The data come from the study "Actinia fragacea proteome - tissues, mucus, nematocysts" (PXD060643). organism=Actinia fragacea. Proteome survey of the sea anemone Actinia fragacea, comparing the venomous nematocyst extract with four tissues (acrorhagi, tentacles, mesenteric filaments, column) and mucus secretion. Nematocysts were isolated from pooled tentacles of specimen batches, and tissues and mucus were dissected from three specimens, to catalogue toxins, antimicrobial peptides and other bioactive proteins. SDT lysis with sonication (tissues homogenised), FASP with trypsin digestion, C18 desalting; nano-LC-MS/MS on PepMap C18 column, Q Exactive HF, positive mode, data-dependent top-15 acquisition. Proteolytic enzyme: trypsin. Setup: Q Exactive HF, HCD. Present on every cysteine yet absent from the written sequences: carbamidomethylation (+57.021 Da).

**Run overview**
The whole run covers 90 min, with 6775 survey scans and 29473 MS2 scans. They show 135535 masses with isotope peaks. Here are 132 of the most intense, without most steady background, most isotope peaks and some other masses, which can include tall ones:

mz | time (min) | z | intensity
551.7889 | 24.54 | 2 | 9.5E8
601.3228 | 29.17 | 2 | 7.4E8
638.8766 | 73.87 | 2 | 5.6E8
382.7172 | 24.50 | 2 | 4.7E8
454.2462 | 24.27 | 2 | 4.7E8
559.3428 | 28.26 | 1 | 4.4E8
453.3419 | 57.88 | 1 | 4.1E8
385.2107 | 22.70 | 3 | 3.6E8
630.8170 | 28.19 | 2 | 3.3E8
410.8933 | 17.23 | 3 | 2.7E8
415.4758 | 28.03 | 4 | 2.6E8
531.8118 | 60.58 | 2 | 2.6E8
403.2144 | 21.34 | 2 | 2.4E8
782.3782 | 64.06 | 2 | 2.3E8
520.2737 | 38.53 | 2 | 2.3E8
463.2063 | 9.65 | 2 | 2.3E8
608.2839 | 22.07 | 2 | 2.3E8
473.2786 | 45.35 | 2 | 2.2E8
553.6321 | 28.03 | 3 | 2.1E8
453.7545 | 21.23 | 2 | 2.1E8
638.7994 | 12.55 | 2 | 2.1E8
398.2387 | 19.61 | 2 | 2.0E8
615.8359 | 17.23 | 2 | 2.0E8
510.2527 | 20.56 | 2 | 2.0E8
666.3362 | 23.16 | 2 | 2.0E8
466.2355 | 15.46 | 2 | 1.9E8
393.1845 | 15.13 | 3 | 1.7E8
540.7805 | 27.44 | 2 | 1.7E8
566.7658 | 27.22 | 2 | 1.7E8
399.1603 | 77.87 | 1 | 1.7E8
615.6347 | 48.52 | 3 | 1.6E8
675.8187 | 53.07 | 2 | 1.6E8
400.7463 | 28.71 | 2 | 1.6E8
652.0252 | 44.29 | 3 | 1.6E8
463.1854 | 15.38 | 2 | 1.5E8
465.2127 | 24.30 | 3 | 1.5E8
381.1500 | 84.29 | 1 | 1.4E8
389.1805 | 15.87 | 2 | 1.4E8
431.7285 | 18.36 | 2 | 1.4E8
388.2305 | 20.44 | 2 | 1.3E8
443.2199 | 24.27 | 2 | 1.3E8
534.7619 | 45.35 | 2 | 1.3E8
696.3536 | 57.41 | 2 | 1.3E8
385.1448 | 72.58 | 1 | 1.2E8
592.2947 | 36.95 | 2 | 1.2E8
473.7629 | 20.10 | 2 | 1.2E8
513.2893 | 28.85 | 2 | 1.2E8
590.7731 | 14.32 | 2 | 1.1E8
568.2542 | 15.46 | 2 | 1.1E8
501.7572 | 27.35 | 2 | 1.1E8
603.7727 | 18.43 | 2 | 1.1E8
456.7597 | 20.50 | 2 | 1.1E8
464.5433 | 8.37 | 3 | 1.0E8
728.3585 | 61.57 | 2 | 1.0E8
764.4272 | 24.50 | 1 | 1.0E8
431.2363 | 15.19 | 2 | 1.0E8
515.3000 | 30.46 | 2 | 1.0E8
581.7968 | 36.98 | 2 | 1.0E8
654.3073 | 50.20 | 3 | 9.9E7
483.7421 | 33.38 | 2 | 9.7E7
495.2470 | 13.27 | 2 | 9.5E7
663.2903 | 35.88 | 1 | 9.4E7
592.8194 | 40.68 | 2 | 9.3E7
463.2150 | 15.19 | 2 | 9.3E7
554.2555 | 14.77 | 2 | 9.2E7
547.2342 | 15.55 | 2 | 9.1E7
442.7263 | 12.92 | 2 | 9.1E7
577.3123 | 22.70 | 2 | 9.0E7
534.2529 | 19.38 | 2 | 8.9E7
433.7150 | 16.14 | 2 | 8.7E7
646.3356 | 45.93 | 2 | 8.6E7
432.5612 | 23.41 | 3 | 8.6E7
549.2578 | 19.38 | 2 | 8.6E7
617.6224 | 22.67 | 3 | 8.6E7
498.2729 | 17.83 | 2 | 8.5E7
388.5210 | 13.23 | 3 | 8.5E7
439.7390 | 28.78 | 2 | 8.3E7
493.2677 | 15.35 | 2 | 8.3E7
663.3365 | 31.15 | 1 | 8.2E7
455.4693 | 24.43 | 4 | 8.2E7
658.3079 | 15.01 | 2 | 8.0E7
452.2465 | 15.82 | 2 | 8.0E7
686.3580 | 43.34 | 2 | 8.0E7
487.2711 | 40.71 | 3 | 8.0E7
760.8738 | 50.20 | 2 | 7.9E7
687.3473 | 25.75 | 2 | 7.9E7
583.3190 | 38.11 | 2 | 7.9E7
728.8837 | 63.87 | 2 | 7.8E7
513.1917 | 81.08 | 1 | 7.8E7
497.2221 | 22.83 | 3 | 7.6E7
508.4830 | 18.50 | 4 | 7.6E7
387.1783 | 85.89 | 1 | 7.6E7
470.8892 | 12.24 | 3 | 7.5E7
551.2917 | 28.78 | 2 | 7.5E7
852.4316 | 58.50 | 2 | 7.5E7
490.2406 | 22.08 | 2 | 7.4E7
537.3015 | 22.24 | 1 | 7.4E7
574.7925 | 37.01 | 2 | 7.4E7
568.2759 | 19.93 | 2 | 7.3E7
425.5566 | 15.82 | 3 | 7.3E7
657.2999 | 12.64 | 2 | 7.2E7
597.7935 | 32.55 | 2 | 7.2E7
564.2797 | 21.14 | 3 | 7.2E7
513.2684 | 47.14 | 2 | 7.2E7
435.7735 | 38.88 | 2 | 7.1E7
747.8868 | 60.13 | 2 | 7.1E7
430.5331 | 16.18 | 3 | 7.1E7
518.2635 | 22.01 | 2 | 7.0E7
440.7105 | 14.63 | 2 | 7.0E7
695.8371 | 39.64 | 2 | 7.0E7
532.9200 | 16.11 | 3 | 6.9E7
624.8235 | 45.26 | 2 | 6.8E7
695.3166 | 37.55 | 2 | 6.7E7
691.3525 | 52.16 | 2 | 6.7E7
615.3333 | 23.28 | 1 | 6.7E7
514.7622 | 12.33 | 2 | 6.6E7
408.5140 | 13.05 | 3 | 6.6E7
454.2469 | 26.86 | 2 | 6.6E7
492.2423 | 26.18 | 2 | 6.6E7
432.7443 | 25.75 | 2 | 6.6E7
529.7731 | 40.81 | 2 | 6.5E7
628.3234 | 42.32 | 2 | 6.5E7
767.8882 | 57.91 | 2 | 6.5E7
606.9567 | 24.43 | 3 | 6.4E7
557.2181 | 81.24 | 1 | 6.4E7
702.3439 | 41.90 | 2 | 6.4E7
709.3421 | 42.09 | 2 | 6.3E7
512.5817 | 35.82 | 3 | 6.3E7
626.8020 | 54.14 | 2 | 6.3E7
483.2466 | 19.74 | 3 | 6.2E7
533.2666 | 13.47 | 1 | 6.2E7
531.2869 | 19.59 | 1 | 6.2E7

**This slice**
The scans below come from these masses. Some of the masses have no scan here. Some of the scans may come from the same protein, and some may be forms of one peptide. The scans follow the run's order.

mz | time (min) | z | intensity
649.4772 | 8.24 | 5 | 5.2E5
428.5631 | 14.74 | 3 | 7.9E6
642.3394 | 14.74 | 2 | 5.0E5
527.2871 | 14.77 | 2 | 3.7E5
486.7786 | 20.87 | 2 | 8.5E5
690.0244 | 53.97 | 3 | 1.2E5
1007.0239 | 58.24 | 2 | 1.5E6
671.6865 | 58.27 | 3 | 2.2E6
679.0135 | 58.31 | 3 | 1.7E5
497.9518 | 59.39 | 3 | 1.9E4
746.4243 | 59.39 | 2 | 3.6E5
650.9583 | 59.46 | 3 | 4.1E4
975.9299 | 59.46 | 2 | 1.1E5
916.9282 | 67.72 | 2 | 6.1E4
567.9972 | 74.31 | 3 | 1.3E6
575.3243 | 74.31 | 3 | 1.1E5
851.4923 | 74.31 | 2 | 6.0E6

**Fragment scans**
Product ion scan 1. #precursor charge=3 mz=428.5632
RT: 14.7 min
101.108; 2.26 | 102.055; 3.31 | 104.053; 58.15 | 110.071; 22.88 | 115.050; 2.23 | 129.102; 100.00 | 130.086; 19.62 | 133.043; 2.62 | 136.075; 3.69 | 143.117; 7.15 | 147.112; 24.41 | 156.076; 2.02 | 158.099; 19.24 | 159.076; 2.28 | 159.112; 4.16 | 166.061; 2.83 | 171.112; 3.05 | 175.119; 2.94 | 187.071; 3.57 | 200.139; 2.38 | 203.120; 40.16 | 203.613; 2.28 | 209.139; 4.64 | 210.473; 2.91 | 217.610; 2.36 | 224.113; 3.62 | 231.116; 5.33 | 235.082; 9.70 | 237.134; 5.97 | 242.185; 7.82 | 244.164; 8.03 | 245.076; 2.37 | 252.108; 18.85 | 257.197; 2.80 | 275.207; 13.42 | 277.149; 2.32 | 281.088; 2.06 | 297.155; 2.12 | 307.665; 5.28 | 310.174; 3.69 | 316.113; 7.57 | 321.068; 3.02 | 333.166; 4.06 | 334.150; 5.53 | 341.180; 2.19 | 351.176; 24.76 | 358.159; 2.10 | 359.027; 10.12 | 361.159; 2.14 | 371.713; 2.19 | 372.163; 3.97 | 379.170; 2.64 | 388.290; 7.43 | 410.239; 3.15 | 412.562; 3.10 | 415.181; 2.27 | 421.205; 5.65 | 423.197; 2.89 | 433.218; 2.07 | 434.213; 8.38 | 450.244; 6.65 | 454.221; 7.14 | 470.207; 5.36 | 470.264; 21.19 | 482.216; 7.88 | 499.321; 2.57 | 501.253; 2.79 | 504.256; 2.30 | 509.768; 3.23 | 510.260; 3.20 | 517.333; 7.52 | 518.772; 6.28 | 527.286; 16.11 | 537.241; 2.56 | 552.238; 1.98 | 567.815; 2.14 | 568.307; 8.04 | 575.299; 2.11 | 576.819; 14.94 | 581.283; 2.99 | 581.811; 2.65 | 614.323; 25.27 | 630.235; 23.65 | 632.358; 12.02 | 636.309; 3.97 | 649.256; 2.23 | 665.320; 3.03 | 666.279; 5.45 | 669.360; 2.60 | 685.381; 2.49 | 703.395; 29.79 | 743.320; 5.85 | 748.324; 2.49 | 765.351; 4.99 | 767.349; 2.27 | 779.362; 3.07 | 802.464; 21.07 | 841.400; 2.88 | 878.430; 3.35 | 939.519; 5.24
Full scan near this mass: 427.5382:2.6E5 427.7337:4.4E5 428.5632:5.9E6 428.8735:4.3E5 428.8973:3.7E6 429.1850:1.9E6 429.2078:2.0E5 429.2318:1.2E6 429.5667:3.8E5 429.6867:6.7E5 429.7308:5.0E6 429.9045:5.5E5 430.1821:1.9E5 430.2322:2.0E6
Peaks accounted for:
imm(K): 101.108
imm(E): 102.055
imm(M): 104.053
imm(H): 110.071
y1-H2O: 129.102
y1-NH3: 130.086
internal VA-CO: 143.117
y1: 147.112
internal AD-CO: 159.076
internal VA: 171.112
internal AD: 187.071
a2: 203.120
internal HV-CO: 209.139
internal NH-CO: 224.113
b2: 231.116
internal HV: 237.134
internal LK: 242.185
internal DE: 245.076
internal NH: 252.108
y2-H2O: 257.197
y2: 275.207
internal ADE: 316.113
internal VNH: 351.176
internal DEL: 358.159
y3: 388.290
internal VADE: 415.181
internal HVAD: 423.197
internal VNHV: 450.244
a4: 454.221
y8²⁺: 470.264
b4: 482.216
y4-H2O: 499.321
y4: 517.333
y9-NH3²⁺: 518.772
y9²⁺: 527.286
y10-H2O²⁺: 567.815
y10-NH3²⁺: 568.307
y10²⁺: 576.819
b5: 581.283
y5: 632.358
y6-H2O: 685.381
y6: 703.395
b7: 767.349
y7: 802.464
y8: 939.519
Peptide matches:
1. MVNHVADELKK (near certain)
Protein: Cytosolic non-specific dipeptidase-like isoform X1 (LOC116307316, A0A6P8J1E9, Actinia tenebrosa)

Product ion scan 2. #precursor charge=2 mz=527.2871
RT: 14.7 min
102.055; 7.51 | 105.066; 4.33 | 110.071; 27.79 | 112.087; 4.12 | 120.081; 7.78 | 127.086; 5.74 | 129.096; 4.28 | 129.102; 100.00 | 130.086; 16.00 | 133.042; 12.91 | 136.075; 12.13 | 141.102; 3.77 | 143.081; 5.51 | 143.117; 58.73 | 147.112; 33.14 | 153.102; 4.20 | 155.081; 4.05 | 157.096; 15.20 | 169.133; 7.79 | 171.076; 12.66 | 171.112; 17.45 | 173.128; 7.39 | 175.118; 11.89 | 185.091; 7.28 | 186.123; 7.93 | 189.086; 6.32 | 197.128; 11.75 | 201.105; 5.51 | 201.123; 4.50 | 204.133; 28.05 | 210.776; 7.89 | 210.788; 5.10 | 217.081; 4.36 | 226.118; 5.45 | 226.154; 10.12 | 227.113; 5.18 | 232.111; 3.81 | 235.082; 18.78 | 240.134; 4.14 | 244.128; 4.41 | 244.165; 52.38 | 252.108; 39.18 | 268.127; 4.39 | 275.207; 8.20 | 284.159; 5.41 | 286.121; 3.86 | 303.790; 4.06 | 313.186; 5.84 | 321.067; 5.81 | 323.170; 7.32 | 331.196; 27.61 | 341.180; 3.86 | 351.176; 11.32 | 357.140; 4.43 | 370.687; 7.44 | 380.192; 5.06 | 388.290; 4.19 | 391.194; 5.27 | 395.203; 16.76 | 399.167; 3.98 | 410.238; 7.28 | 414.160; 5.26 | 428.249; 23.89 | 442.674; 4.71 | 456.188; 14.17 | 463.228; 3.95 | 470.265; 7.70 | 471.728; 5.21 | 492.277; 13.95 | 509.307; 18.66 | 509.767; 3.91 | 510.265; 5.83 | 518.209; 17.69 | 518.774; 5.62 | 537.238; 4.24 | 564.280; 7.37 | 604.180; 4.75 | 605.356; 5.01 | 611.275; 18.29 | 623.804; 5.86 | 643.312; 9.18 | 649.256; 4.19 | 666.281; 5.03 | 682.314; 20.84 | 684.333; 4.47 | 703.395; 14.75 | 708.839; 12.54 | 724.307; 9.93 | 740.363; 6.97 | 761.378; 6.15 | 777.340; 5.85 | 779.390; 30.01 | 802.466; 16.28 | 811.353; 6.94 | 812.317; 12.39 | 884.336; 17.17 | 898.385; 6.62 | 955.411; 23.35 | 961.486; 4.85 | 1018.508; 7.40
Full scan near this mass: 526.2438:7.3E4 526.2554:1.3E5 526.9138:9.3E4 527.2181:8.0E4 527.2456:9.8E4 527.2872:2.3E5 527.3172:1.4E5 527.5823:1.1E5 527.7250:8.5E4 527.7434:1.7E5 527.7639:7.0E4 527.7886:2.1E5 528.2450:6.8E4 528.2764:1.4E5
Against scan 1, the neutral mass is about 230.11 Da lighter. Recurring here: scan 1's y1, y2, y3, y6, y7 and y8²⁺. Shifted by that mass: that scan's b4 to 252.108 (b2 here), b5 to 351.176 (b3 here), b7 to 537.238 (b5 here).
Peaks accounted for:
imm(E): 102.055
imm(H): 110.071
y1-H2O: 129.102
y1-NH3: 130.086
y1: 147.112
b2-NH3: 235.082
b2: 252.108
y2: 275.207
b3: 351.176
y3: 388.290
y8²⁺: 470.265
precursor-NH3²⁺: 518.774
b5: 537.238
b6-NH3: 649.256
b6: 666.281
y6: 703.395
y7: 802.466
Peptide matches:
1. NHVADELKK (near certain)
Protein: Cytosolic non-specific dipeptidase-like isoform X1 (LOC116307316, A0A6P8J1E9, Actinia tenebrosa)

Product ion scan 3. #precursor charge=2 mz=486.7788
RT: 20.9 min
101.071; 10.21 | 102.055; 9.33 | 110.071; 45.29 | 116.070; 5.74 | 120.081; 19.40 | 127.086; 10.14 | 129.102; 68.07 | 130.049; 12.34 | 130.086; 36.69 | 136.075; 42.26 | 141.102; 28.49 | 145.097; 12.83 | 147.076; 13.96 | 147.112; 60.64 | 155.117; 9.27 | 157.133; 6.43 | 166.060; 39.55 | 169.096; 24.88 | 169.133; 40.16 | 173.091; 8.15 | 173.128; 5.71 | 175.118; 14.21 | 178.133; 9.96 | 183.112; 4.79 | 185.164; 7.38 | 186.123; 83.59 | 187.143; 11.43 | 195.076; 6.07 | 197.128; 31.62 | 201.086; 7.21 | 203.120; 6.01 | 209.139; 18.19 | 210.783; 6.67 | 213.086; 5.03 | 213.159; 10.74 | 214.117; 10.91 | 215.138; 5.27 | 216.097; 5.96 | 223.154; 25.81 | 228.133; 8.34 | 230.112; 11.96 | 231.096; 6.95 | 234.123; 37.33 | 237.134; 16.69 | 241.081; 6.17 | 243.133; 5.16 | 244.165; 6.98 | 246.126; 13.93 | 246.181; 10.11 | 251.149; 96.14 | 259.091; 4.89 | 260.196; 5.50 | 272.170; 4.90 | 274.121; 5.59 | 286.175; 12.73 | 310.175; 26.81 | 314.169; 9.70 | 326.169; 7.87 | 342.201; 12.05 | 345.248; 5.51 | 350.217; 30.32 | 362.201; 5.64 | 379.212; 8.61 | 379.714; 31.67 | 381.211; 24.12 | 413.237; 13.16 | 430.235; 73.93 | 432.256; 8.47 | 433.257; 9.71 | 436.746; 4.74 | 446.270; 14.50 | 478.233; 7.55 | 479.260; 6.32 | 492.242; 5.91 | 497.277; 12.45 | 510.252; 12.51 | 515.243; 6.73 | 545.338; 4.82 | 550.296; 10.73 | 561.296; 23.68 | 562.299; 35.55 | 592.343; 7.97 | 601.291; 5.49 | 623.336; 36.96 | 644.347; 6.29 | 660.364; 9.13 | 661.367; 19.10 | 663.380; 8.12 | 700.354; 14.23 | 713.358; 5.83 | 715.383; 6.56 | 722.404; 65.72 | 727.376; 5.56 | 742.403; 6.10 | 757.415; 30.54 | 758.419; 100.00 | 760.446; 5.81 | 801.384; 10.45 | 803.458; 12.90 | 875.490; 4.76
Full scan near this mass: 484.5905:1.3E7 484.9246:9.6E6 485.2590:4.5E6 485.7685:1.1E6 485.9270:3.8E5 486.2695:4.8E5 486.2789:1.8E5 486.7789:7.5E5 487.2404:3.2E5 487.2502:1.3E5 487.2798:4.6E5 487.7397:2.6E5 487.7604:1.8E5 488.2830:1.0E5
Peaks accounted for:
imm(E): 102.055
imm(H): 110.071
y1-H2O: 129.102
y1-NH3: 130.086
imm(Y): 136.075
y1: 147.112
a2: 223.154
b2: 251.149
y2: 310.175
internal IEA: 314.169
internal VIE: 342.201
b3: 350.217
y3: 381.211
internal VIEA: 413.237
y7²⁺: 430.235
internal HVIE: 479.260
y4-H2O: 492.242
y4: 510.252
b5: 592.343
y5: 623.336
b6: 663.380
y6: 722.404
Peptide matches:
1. LHVIEAYK (near certain)
Protein: Cytosolic non-specific dipeptidase-like isoform X1 (LOC116307316, A0A6P8J1E9, Actinia tenebrosa)

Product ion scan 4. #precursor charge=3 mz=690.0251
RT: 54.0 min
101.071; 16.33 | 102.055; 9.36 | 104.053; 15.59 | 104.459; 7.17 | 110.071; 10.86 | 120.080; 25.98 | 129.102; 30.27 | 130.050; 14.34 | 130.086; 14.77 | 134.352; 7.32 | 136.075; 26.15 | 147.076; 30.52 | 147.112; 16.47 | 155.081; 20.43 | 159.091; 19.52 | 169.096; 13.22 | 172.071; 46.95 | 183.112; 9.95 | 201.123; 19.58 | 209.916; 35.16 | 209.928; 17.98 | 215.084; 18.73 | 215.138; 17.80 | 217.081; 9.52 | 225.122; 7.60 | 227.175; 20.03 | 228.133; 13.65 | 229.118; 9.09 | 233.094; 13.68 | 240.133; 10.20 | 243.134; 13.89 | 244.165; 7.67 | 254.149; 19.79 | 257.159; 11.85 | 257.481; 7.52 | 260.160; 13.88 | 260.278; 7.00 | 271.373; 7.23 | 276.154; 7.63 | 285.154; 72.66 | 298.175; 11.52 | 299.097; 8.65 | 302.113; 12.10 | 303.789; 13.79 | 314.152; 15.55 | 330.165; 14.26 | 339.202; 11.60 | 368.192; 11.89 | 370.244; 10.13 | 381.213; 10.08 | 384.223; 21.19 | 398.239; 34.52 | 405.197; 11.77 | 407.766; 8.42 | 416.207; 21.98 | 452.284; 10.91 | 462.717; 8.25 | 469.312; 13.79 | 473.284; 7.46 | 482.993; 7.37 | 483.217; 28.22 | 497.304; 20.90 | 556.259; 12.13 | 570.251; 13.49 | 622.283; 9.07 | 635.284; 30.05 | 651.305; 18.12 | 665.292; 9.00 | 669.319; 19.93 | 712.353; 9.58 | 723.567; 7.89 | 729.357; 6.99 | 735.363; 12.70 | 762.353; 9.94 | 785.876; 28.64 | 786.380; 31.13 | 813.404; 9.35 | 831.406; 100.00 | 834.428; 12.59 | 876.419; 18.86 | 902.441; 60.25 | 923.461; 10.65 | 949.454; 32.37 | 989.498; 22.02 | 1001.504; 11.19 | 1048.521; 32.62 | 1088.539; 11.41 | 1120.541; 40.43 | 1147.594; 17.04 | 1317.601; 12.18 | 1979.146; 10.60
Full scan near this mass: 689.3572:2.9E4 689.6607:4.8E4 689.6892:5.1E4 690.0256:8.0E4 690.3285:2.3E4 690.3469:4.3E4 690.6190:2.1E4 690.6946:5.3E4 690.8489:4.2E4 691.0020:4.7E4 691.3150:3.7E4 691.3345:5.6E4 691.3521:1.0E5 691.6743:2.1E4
Peaks accounted for:
imm(E): 102.055
y1-H2O: 129.102
y1-NH3: 130.086
y1: 147.112
b2: 172.071
internal VPG: 254.149
a3: 257.159
y2: 276.154
b3: 285.154
internal PVT: 298.175
internal VTE: 330.165
internal PGVN: 368.192
a4: 370.244
b4-NH3: 381.213
b4: 398.239
y3: 405.197
y7²⁺: 416.207
a5: 469.312
internal PGVND: 483.217
b5: 497.304
internal PVTEE: 556.259
internal PGVNDS: 570.251
y5: 635.284
y15²⁺: 785.876
y15²⁺ M+1: 786.380
y7-H2O: 813.404
y7: 831.406
y8: 902.441
y9: 1001.504
y10: 1088.539
b12-H2O: 1147.594
y12: 1317.601
Peptide matches:
1. GNILVPGVNDSVAPVTEEEK selected as M+1 (near certain)
Protein: Cytosolic non-specific dipeptidase-like isoform X1 (LOC116307316, A0A6P8J1E9, Actinia tenebrosa)

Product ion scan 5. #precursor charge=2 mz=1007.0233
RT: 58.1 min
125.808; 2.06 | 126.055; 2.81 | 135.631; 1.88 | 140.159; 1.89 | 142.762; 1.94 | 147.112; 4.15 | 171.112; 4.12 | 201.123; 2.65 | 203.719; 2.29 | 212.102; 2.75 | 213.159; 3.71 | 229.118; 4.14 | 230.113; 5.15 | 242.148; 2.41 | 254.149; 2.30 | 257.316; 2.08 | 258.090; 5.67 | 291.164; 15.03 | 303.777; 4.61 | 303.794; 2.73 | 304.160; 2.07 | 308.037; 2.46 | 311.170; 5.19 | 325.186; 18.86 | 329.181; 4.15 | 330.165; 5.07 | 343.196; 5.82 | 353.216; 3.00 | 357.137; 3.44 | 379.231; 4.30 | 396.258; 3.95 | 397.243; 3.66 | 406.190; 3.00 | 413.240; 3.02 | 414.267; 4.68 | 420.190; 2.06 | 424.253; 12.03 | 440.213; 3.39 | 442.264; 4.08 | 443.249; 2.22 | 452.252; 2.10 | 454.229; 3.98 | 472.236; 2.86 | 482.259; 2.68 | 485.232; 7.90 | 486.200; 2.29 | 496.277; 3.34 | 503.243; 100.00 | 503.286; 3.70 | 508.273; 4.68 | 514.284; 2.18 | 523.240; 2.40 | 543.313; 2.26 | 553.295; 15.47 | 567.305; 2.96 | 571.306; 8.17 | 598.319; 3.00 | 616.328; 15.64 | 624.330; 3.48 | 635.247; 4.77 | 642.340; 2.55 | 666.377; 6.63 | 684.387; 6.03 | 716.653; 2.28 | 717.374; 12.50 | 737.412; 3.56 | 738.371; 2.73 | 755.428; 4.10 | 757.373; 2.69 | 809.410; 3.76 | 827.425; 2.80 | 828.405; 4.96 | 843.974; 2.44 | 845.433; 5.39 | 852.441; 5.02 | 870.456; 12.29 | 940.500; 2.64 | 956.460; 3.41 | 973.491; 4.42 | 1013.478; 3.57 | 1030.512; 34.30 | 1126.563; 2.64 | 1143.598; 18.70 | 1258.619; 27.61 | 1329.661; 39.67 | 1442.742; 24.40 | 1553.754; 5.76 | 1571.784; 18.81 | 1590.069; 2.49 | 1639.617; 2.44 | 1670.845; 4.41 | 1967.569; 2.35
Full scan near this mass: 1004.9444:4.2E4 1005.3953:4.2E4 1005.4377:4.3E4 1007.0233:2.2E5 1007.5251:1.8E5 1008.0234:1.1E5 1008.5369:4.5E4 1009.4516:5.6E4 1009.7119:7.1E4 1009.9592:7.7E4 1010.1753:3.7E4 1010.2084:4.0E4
Peaks accounted for:
y1: 147.112
b2: 171.112
internal TV: 201.123
internal QT-H2O: 212.102
internal VE: 229.118
internal QT: 230.113
b3: 242.148
y3: 291.164
b4-H2O: 325.186
internal GATV: 329.181
internal TVE: 330.165
b4: 343.196
internal PDGS: 357.137
y4: 406.190
internal VELA: 413.240
a5: 414.267
b5-H2O: 424.253
b5: 442.264
internal TVEL: 443.249
y5-H2O: 485.232
y5: 503.243
a6: 543.313
b6-H2O: 553.295
b6: 571.306
y6-H2O: 598.319
y6: 616.328
b7-H2O: 666.377
b7: 684.387
y7: 717.374
b8-H2O: 737.412
b8: 755.428
y8-H2O: 827.425
y8-NH3: 828.405
y8: 845.433
b9-H2O: 852.441
b9: 870.456
y9-NH3: 956.460
y9: 973.491
y10-NH3: 1013.478
y10: 1030.512
y11-NH3: 1126.563
y11: 1143.598
y12: 1258.619
y13: 1329.661
y14: 1442.742
y15: 1571.784
y16: 1670.845
Peptide matches:
1. LGATVELADIGQQTLPDGSK (near certain)
Protein: Cytosolic non-specific dipeptidase-like isoform X1 (LOC116307316, A0A6P8J1E9, Actinia tenebrosa)

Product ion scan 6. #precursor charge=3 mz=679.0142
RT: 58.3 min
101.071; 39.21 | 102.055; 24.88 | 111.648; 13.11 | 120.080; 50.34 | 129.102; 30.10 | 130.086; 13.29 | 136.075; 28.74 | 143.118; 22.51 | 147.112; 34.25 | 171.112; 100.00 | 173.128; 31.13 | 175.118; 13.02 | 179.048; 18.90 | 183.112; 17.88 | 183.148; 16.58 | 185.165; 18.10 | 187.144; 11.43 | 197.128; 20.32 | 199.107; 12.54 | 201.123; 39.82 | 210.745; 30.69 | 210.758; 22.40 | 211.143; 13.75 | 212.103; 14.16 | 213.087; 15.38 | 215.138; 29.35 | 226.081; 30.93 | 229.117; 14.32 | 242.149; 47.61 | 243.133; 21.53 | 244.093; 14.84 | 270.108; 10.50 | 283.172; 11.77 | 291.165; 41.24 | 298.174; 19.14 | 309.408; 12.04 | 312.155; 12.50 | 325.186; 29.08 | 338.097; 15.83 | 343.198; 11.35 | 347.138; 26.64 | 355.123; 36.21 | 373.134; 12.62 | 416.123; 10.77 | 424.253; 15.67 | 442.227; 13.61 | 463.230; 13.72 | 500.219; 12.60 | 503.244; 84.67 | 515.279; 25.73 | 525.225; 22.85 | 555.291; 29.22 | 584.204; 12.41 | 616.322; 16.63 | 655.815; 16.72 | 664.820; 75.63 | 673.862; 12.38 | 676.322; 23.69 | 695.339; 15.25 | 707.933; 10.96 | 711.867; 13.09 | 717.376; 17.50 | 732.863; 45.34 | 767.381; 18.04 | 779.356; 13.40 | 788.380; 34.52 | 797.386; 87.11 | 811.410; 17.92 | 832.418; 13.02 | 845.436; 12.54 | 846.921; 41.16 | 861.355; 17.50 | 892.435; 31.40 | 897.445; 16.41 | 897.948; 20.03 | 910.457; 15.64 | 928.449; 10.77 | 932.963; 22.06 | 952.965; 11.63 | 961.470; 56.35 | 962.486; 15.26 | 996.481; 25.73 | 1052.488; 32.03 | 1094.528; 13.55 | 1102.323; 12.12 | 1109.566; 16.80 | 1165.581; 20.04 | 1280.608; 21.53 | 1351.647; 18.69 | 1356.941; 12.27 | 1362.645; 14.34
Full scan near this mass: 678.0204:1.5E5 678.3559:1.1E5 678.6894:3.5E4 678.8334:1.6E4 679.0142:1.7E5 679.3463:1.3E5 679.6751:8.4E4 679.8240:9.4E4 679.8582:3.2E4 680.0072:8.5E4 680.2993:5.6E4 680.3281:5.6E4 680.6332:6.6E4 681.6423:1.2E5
Relative to scan 5, this peptide measures about 21.99 Da heavier. Shared peaks include that scan's b3, b4, y1, y3, y5, y6, y7 and y8. Moved by the same mass: that scan's b9 to 892.435, y12 to 1280.608, y13 to 1351.647.
Peaks accounted for:
imm(Q): 101.071
imm(E): 102.055
y1-H2O: 129.102
y1-NH3: 130.086
a2: 143.118
y1: 147.112
b2: 171.112
b3: 242.149
internal PDG: 270.108
y3: 291.165
b4-H2O: 325.186
b4: 343.198
b5-H2O: 424.253
y5: 503.244
y6: 616.322
y13²⁺: 676.322
y7: 717.376
y14²⁺: 732.863
y15-H2O²⁺: 788.380
y15²⁺: 797.386
y8: 845.436
y16²⁺: 846.921
b9: 892.435
y17²⁺: 897.445
y17²⁺ M+1: 897.948
y18²⁺: 932.963
y19-NH3²⁺: 952.965
y19²⁺: 961.470
y12: 1280.608
y13: 1351.647
Peptide matches:
1. LGATVELADIGQQTLPDGSK and a sodium ion in place of a proton (+21.982 Da), position not fixed by the fragments (very likely)
Protein: Cytosolic non-specific dipeptidase-like isoform X1 (LOC116307316, A0A6P8J1E9, Actinia tenebrosa)

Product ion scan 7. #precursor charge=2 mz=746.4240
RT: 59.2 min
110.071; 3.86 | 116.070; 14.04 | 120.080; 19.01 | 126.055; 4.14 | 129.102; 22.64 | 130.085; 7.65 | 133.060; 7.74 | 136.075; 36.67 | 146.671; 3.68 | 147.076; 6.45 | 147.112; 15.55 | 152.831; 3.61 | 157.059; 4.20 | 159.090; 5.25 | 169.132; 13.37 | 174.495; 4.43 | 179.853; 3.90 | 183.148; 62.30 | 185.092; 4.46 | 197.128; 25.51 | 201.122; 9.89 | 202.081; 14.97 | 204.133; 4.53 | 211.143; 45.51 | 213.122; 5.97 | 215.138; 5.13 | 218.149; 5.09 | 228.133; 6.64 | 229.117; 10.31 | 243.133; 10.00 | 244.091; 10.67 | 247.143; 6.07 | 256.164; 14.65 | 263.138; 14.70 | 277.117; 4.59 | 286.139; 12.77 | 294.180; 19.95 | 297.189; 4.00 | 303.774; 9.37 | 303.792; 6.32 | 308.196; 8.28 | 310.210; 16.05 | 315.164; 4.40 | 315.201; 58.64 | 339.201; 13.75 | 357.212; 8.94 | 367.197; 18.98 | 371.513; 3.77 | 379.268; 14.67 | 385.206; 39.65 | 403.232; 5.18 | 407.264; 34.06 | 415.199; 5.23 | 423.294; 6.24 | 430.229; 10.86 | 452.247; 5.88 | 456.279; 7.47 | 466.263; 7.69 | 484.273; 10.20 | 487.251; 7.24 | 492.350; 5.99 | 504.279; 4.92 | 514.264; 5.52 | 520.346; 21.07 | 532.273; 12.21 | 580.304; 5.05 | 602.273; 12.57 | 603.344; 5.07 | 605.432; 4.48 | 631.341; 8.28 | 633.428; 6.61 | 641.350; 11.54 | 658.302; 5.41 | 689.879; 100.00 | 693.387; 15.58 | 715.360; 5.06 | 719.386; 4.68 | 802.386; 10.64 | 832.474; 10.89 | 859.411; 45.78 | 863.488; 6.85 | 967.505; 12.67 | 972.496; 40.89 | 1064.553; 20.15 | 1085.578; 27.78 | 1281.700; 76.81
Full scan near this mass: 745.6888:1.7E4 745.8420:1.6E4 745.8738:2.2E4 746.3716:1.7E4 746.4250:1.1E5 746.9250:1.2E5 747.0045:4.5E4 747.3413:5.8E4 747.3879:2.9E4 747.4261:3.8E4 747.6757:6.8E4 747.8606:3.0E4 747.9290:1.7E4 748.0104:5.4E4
Peaks accounted for:
y1-H2O: 129.102
y1-NH3: 130.085
y1: 147.112
internal PV-CO: 169.132
a2: 183.148
internal PV: 197.128
y2-NH3: 201.122
b2: 211.143
y2: 218.149
internal LGD: 286.139
internal PPV: 294.180
y3-H2O: 297.189
b3: 308.196
internal PVI: 310.210
internal GSLG: 315.164
y3: 315.201
a4: 379.268
b4: 407.264
internal PVIL: 423.294
y4: 430.229
a5: 492.350
b5: 520.346
y6: 602.273
a6: 605.432
b6: 633.428
y13²⁺: 641.350
y14²⁺: 689.879
y7: 715.360
y8: 802.386
y9: 859.411
y10: 972.496
y11: 1085.578
y13: 1281.700
Peptide matches:
1. LPPVILGSLGDDPAK (near certain)
Protein: Cytosolic non-specific dipeptidase-like isoform X1 (LOC116307316, A0A6P8J1E9, Actinia tenebrosa)

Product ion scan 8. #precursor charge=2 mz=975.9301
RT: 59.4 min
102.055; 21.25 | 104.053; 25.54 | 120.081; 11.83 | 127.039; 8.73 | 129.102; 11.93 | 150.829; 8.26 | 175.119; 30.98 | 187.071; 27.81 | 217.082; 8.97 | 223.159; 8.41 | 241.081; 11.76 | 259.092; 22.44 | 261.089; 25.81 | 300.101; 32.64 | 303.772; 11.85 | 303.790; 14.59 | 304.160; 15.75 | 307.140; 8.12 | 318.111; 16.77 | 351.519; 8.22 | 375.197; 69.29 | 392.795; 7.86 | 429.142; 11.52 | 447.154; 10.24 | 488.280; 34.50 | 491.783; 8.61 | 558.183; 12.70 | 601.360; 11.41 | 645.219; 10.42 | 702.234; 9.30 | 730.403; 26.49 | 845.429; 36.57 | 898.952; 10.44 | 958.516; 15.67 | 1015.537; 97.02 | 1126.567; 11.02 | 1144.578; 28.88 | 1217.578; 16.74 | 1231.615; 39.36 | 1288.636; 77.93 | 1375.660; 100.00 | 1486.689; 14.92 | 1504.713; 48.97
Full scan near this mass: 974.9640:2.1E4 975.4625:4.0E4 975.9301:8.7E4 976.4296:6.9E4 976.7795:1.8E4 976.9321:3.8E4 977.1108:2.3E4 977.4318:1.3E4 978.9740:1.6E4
Peaks accounted for:
a1: 102.055
imm(M): 104.053
y1: 175.119
b2: 187.071
internal ES: 217.082
internal EE-H2O: 241.081
internal EE: 259.092
internal ME: 261.089
b3-H2O: 300.101
y2: 304.160
b3: 318.111
y3: 375.197
b4-H2O: 429.142
b4: 447.154
y4: 488.280
b5-H2O: 558.183
y5: 601.360
b6-H2O: 645.219
b7-H2O: 702.234
y6: 730.403
y7: 845.429
y8: 958.516
y9: 1015.537
y10-H2O: 1126.567
y10: 1144.578
y11: 1231.615
y12: 1288.636
y13: 1375.660
y14-H2O: 1486.689
y14: 1504.713
Peptide matches:
1. EGMEESGSEGLDELIAER (near certain)
Protein: Cytosolic non-specific dipeptidase-like isoform X1 (LOC116307316, A0A6P8J1E9, Actinia tenebrosa)

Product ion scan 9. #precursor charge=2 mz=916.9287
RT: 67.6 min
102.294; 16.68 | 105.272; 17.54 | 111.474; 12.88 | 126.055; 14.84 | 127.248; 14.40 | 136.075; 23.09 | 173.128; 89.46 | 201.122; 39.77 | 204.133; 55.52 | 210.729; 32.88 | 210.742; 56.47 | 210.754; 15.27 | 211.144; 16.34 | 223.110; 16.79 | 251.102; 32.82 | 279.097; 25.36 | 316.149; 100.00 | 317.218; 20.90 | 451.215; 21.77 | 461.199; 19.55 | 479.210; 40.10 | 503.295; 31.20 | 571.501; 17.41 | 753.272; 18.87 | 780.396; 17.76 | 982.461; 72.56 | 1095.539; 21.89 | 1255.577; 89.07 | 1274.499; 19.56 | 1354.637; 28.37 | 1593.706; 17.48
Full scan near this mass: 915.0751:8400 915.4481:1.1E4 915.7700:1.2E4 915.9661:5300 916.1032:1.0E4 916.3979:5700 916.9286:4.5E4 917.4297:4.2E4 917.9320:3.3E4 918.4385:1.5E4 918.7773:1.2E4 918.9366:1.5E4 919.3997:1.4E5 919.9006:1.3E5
Peaks accounted for:
imm(Y): 136.075
a2: 173.128
b2: 201.122
y2: 204.133
internal DY-CO: 251.102
internal DY: 279.097
b3: 316.149
y3: 317.218
a4: 451.215
b4-H2O: 461.199
b4: 479.210
y4: 503.295
y6: 780.396
y8: 982.461
y9: 1095.539
y10: 1255.577
y11: 1354.637
Peptide matches:
1. SIDYVCISDNYWLGK (near certain)
Protein: Cytosolic non-specific dipeptidase-like isoform X1 (LOC116307316, A0A6P8J1E9, Actinia tenebrosa)

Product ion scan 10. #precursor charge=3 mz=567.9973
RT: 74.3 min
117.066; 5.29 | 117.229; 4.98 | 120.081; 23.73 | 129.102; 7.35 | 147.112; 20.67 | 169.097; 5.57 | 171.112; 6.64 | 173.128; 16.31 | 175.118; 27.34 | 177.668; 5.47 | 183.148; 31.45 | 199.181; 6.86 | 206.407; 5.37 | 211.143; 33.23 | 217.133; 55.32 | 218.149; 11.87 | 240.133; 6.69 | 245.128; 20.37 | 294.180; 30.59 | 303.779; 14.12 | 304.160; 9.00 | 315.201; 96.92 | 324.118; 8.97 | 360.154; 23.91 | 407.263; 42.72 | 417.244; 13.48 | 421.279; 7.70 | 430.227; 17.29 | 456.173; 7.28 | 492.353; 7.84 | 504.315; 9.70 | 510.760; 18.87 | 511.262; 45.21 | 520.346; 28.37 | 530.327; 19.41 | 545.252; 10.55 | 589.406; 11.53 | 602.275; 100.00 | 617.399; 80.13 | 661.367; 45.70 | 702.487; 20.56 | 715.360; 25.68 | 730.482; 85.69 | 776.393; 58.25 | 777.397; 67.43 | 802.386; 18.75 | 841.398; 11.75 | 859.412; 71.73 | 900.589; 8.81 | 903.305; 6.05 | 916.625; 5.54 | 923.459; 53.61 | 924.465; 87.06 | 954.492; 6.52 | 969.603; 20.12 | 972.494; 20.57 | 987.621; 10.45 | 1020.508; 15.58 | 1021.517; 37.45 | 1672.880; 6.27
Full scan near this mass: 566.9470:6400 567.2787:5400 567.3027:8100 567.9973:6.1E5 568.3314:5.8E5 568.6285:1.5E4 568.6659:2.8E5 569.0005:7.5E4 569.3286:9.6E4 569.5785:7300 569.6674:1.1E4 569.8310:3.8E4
Against scan 7, this peptide measures about 210.14 Da heavier. The peaks in common include scan 7's y2, y3, y4, y6, y7, y8, y9 and y10. Shifted by that mass: that scan's b4 to 617.399 (b6 here), b5 to 730.482 (b7 here).
Peaks accounted for:
y1-H2O: 129.102
y1: 147.112
internal PA: 169.097
internal LG: 171.112
a2: 183.148
b2: 211.143
y2: 218.149
internal PPV: 294.180
y3: 315.201
internal LPPV: 407.263
b4: 421.279
y4: 430.227
internal PLPPV: 504.315
internal PPVIL: 520.346
y5: 545.252
a6: 589.406
y6: 602.275
b6: 617.399
a7: 702.487
y7: 715.360
b7: 730.482
y8: 802.386
y9-H2O: 841.398
y9: 859.412
b9: 900.589
y10-H2O: 954.492
b10-H2O: 969.603
y10: 972.494
b10: 987.621
Peptide matches:
1. LPLPPVILGSLGDDPAK (near certain)
Protein: Cytosolic non-specific dipeptidase-like isoform X1 (LOC116307316, A0A6P8J1E9, Actinia tenebrosa)

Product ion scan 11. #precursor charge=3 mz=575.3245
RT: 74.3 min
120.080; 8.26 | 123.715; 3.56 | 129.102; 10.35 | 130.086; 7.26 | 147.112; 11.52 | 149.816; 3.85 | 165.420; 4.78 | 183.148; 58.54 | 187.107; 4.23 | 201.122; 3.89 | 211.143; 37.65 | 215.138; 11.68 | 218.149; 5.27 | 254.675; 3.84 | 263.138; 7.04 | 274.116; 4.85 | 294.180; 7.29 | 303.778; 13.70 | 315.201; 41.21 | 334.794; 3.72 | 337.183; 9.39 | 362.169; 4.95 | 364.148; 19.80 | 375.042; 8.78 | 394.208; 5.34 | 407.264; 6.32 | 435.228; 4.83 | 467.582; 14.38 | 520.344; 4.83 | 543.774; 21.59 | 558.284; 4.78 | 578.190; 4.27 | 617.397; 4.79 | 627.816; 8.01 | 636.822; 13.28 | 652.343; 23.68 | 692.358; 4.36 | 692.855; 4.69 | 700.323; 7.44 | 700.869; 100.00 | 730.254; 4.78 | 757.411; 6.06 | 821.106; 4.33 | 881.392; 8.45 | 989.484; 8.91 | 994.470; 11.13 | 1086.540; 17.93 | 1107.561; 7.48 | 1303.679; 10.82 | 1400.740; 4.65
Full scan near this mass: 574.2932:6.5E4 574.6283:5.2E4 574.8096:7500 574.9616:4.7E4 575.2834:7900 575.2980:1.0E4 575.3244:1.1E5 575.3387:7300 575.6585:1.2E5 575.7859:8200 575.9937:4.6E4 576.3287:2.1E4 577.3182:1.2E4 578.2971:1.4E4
Against scan 10, the neutral mass is about 21.98 Da heavier. The peaks in common include that scan's b2, b6, y1, y2 and y3. Shifted by that mass: scan 10's y9 to 881.392, y10 to 994.470.
Peaks accounted for:
y1-H2O: 129.102
y1-NH3: 130.086
y1: 147.112
a2: 183.148
y2-NH3: 201.122
b2: 211.143
y2: 218.149
internal PPV: 294.180
y3: 315.201
internal LPPV: 407.264
y14³⁺: 467.582
internal PPVIL: 520.344
b6: 617.397
y13²⁺: 652.343
y14-NH3²⁺: 692.358
y14-NH3²⁺ M+1: 692.855
y14²⁺: 700.869
y15²⁺: 757.411
y9: 881.392
y10: 994.470
y11: 1107.561
y13: 1303.679
y14: 1400.740
Peptide matches:
1. LPLPPVILGSLGDDPAK with a sodium ion in place of a proton (+21.982 Da); the site is not settled (very likely)
Protein: Cytosolic non-specific dipeptidase-like isoform X1 (LOC116307316, A0A6P8J1E9, Actinia tenebrosa)

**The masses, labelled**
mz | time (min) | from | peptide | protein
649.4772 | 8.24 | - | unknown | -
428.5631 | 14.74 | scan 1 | MVNHVADELKK | Cytosolic non-specific dipeptidase-like isoform X1 (A0A6P8J1E9)
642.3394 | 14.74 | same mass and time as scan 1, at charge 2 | MVNHVADELKK | Cytosolic non-specific dipeptidase-like isoform X1 (A0A6P8J1E9)
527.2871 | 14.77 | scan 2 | NHVADELKK | Cytosolic non-specific dipeptidase-like isoform X1 (A0A6P8J1E9)
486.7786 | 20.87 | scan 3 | LHVIEAYK | Cytosolic non-specific dipeptidase-like isoform X1 (A0A6P8J1E9)
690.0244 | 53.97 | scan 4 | GNILVPGVNDSVAPVTEEEK selected as M+1 | Cytosolic non-specific dipeptidase-like isoform X1 (A0A6P8J1E9)
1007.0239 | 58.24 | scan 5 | LGATVELADIGQQTLPDGSK | Cytosolic non-specific dipeptidase-like isoform X1 (A0A6P8J1E9)
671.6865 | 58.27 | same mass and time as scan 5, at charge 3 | LGATVELADIGQQTLPDGSK | Cytosolic non-specific dipeptidase-like isoform X1 (A0A6P8J1E9)
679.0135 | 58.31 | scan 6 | LGATVELADIGQQTLPDGSK and a sodium ion in place of a proton (+21.982 Da), position not fixed by the fragments | Cytosolic non-specific dipeptidase-like isoform X1 (A0A6P8J1E9)
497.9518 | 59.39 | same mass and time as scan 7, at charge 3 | LPPVILGSLGDDPAK | Cytosolic non-specific dipeptidase-like isoform X1 (A0A6P8J1E9)
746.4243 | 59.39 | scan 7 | LPPVILGSLGDDPAK | Cytosolic non-specific dipeptidase-like isoform X1 (A0A6P8J1E9)
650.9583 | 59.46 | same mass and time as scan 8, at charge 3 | EGMEESGSEGLDELIAER | Cytosolic non-specific dipeptidase-like isoform X1 (A0A6P8J1E9)
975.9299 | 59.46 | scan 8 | EGMEESGSEGLDELIAER | Cytosolic non-specific dipeptidase-like isoform X1 (A0A6P8J1E9)
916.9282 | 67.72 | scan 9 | SIDYVCISDNYWLGK | Cytosolic non-specific dipeptidase-like isoform X1 (A0A6P8J1E9)
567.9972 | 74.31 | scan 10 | LPLPPVILGSLGDDPAK | Cytosolic non-specific dipeptidase-like isoform X1 (A0A6P8J1E9)
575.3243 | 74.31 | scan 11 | LPLPPVILGSLGDDPAK, carrying a sodium ion in place of a proton (+21.982 Da) at an undetermined site | Cytosolic non-specific dipeptidase-like isoform X1 (A0A6P8J1E9)
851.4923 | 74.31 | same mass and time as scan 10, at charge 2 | LPLPPVILGSLGDDPAK | Cytosolic non-specific dipeptidase-like isoform X1 (A0A6P8J1E9)

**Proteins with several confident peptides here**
- Scans 1, 2, 3, 4, 5, 6, 7, 8, 9, 10 and 11: 9 peptides of Cytosolic non-specific dipeptidase-like isoform X1 (LOC116307316, A0A6P8J1E9, Actinia tenebrosa). These scans cover residues 46-93, 143-150, 165-182, 189-203 and 257-276 of its 475 residues.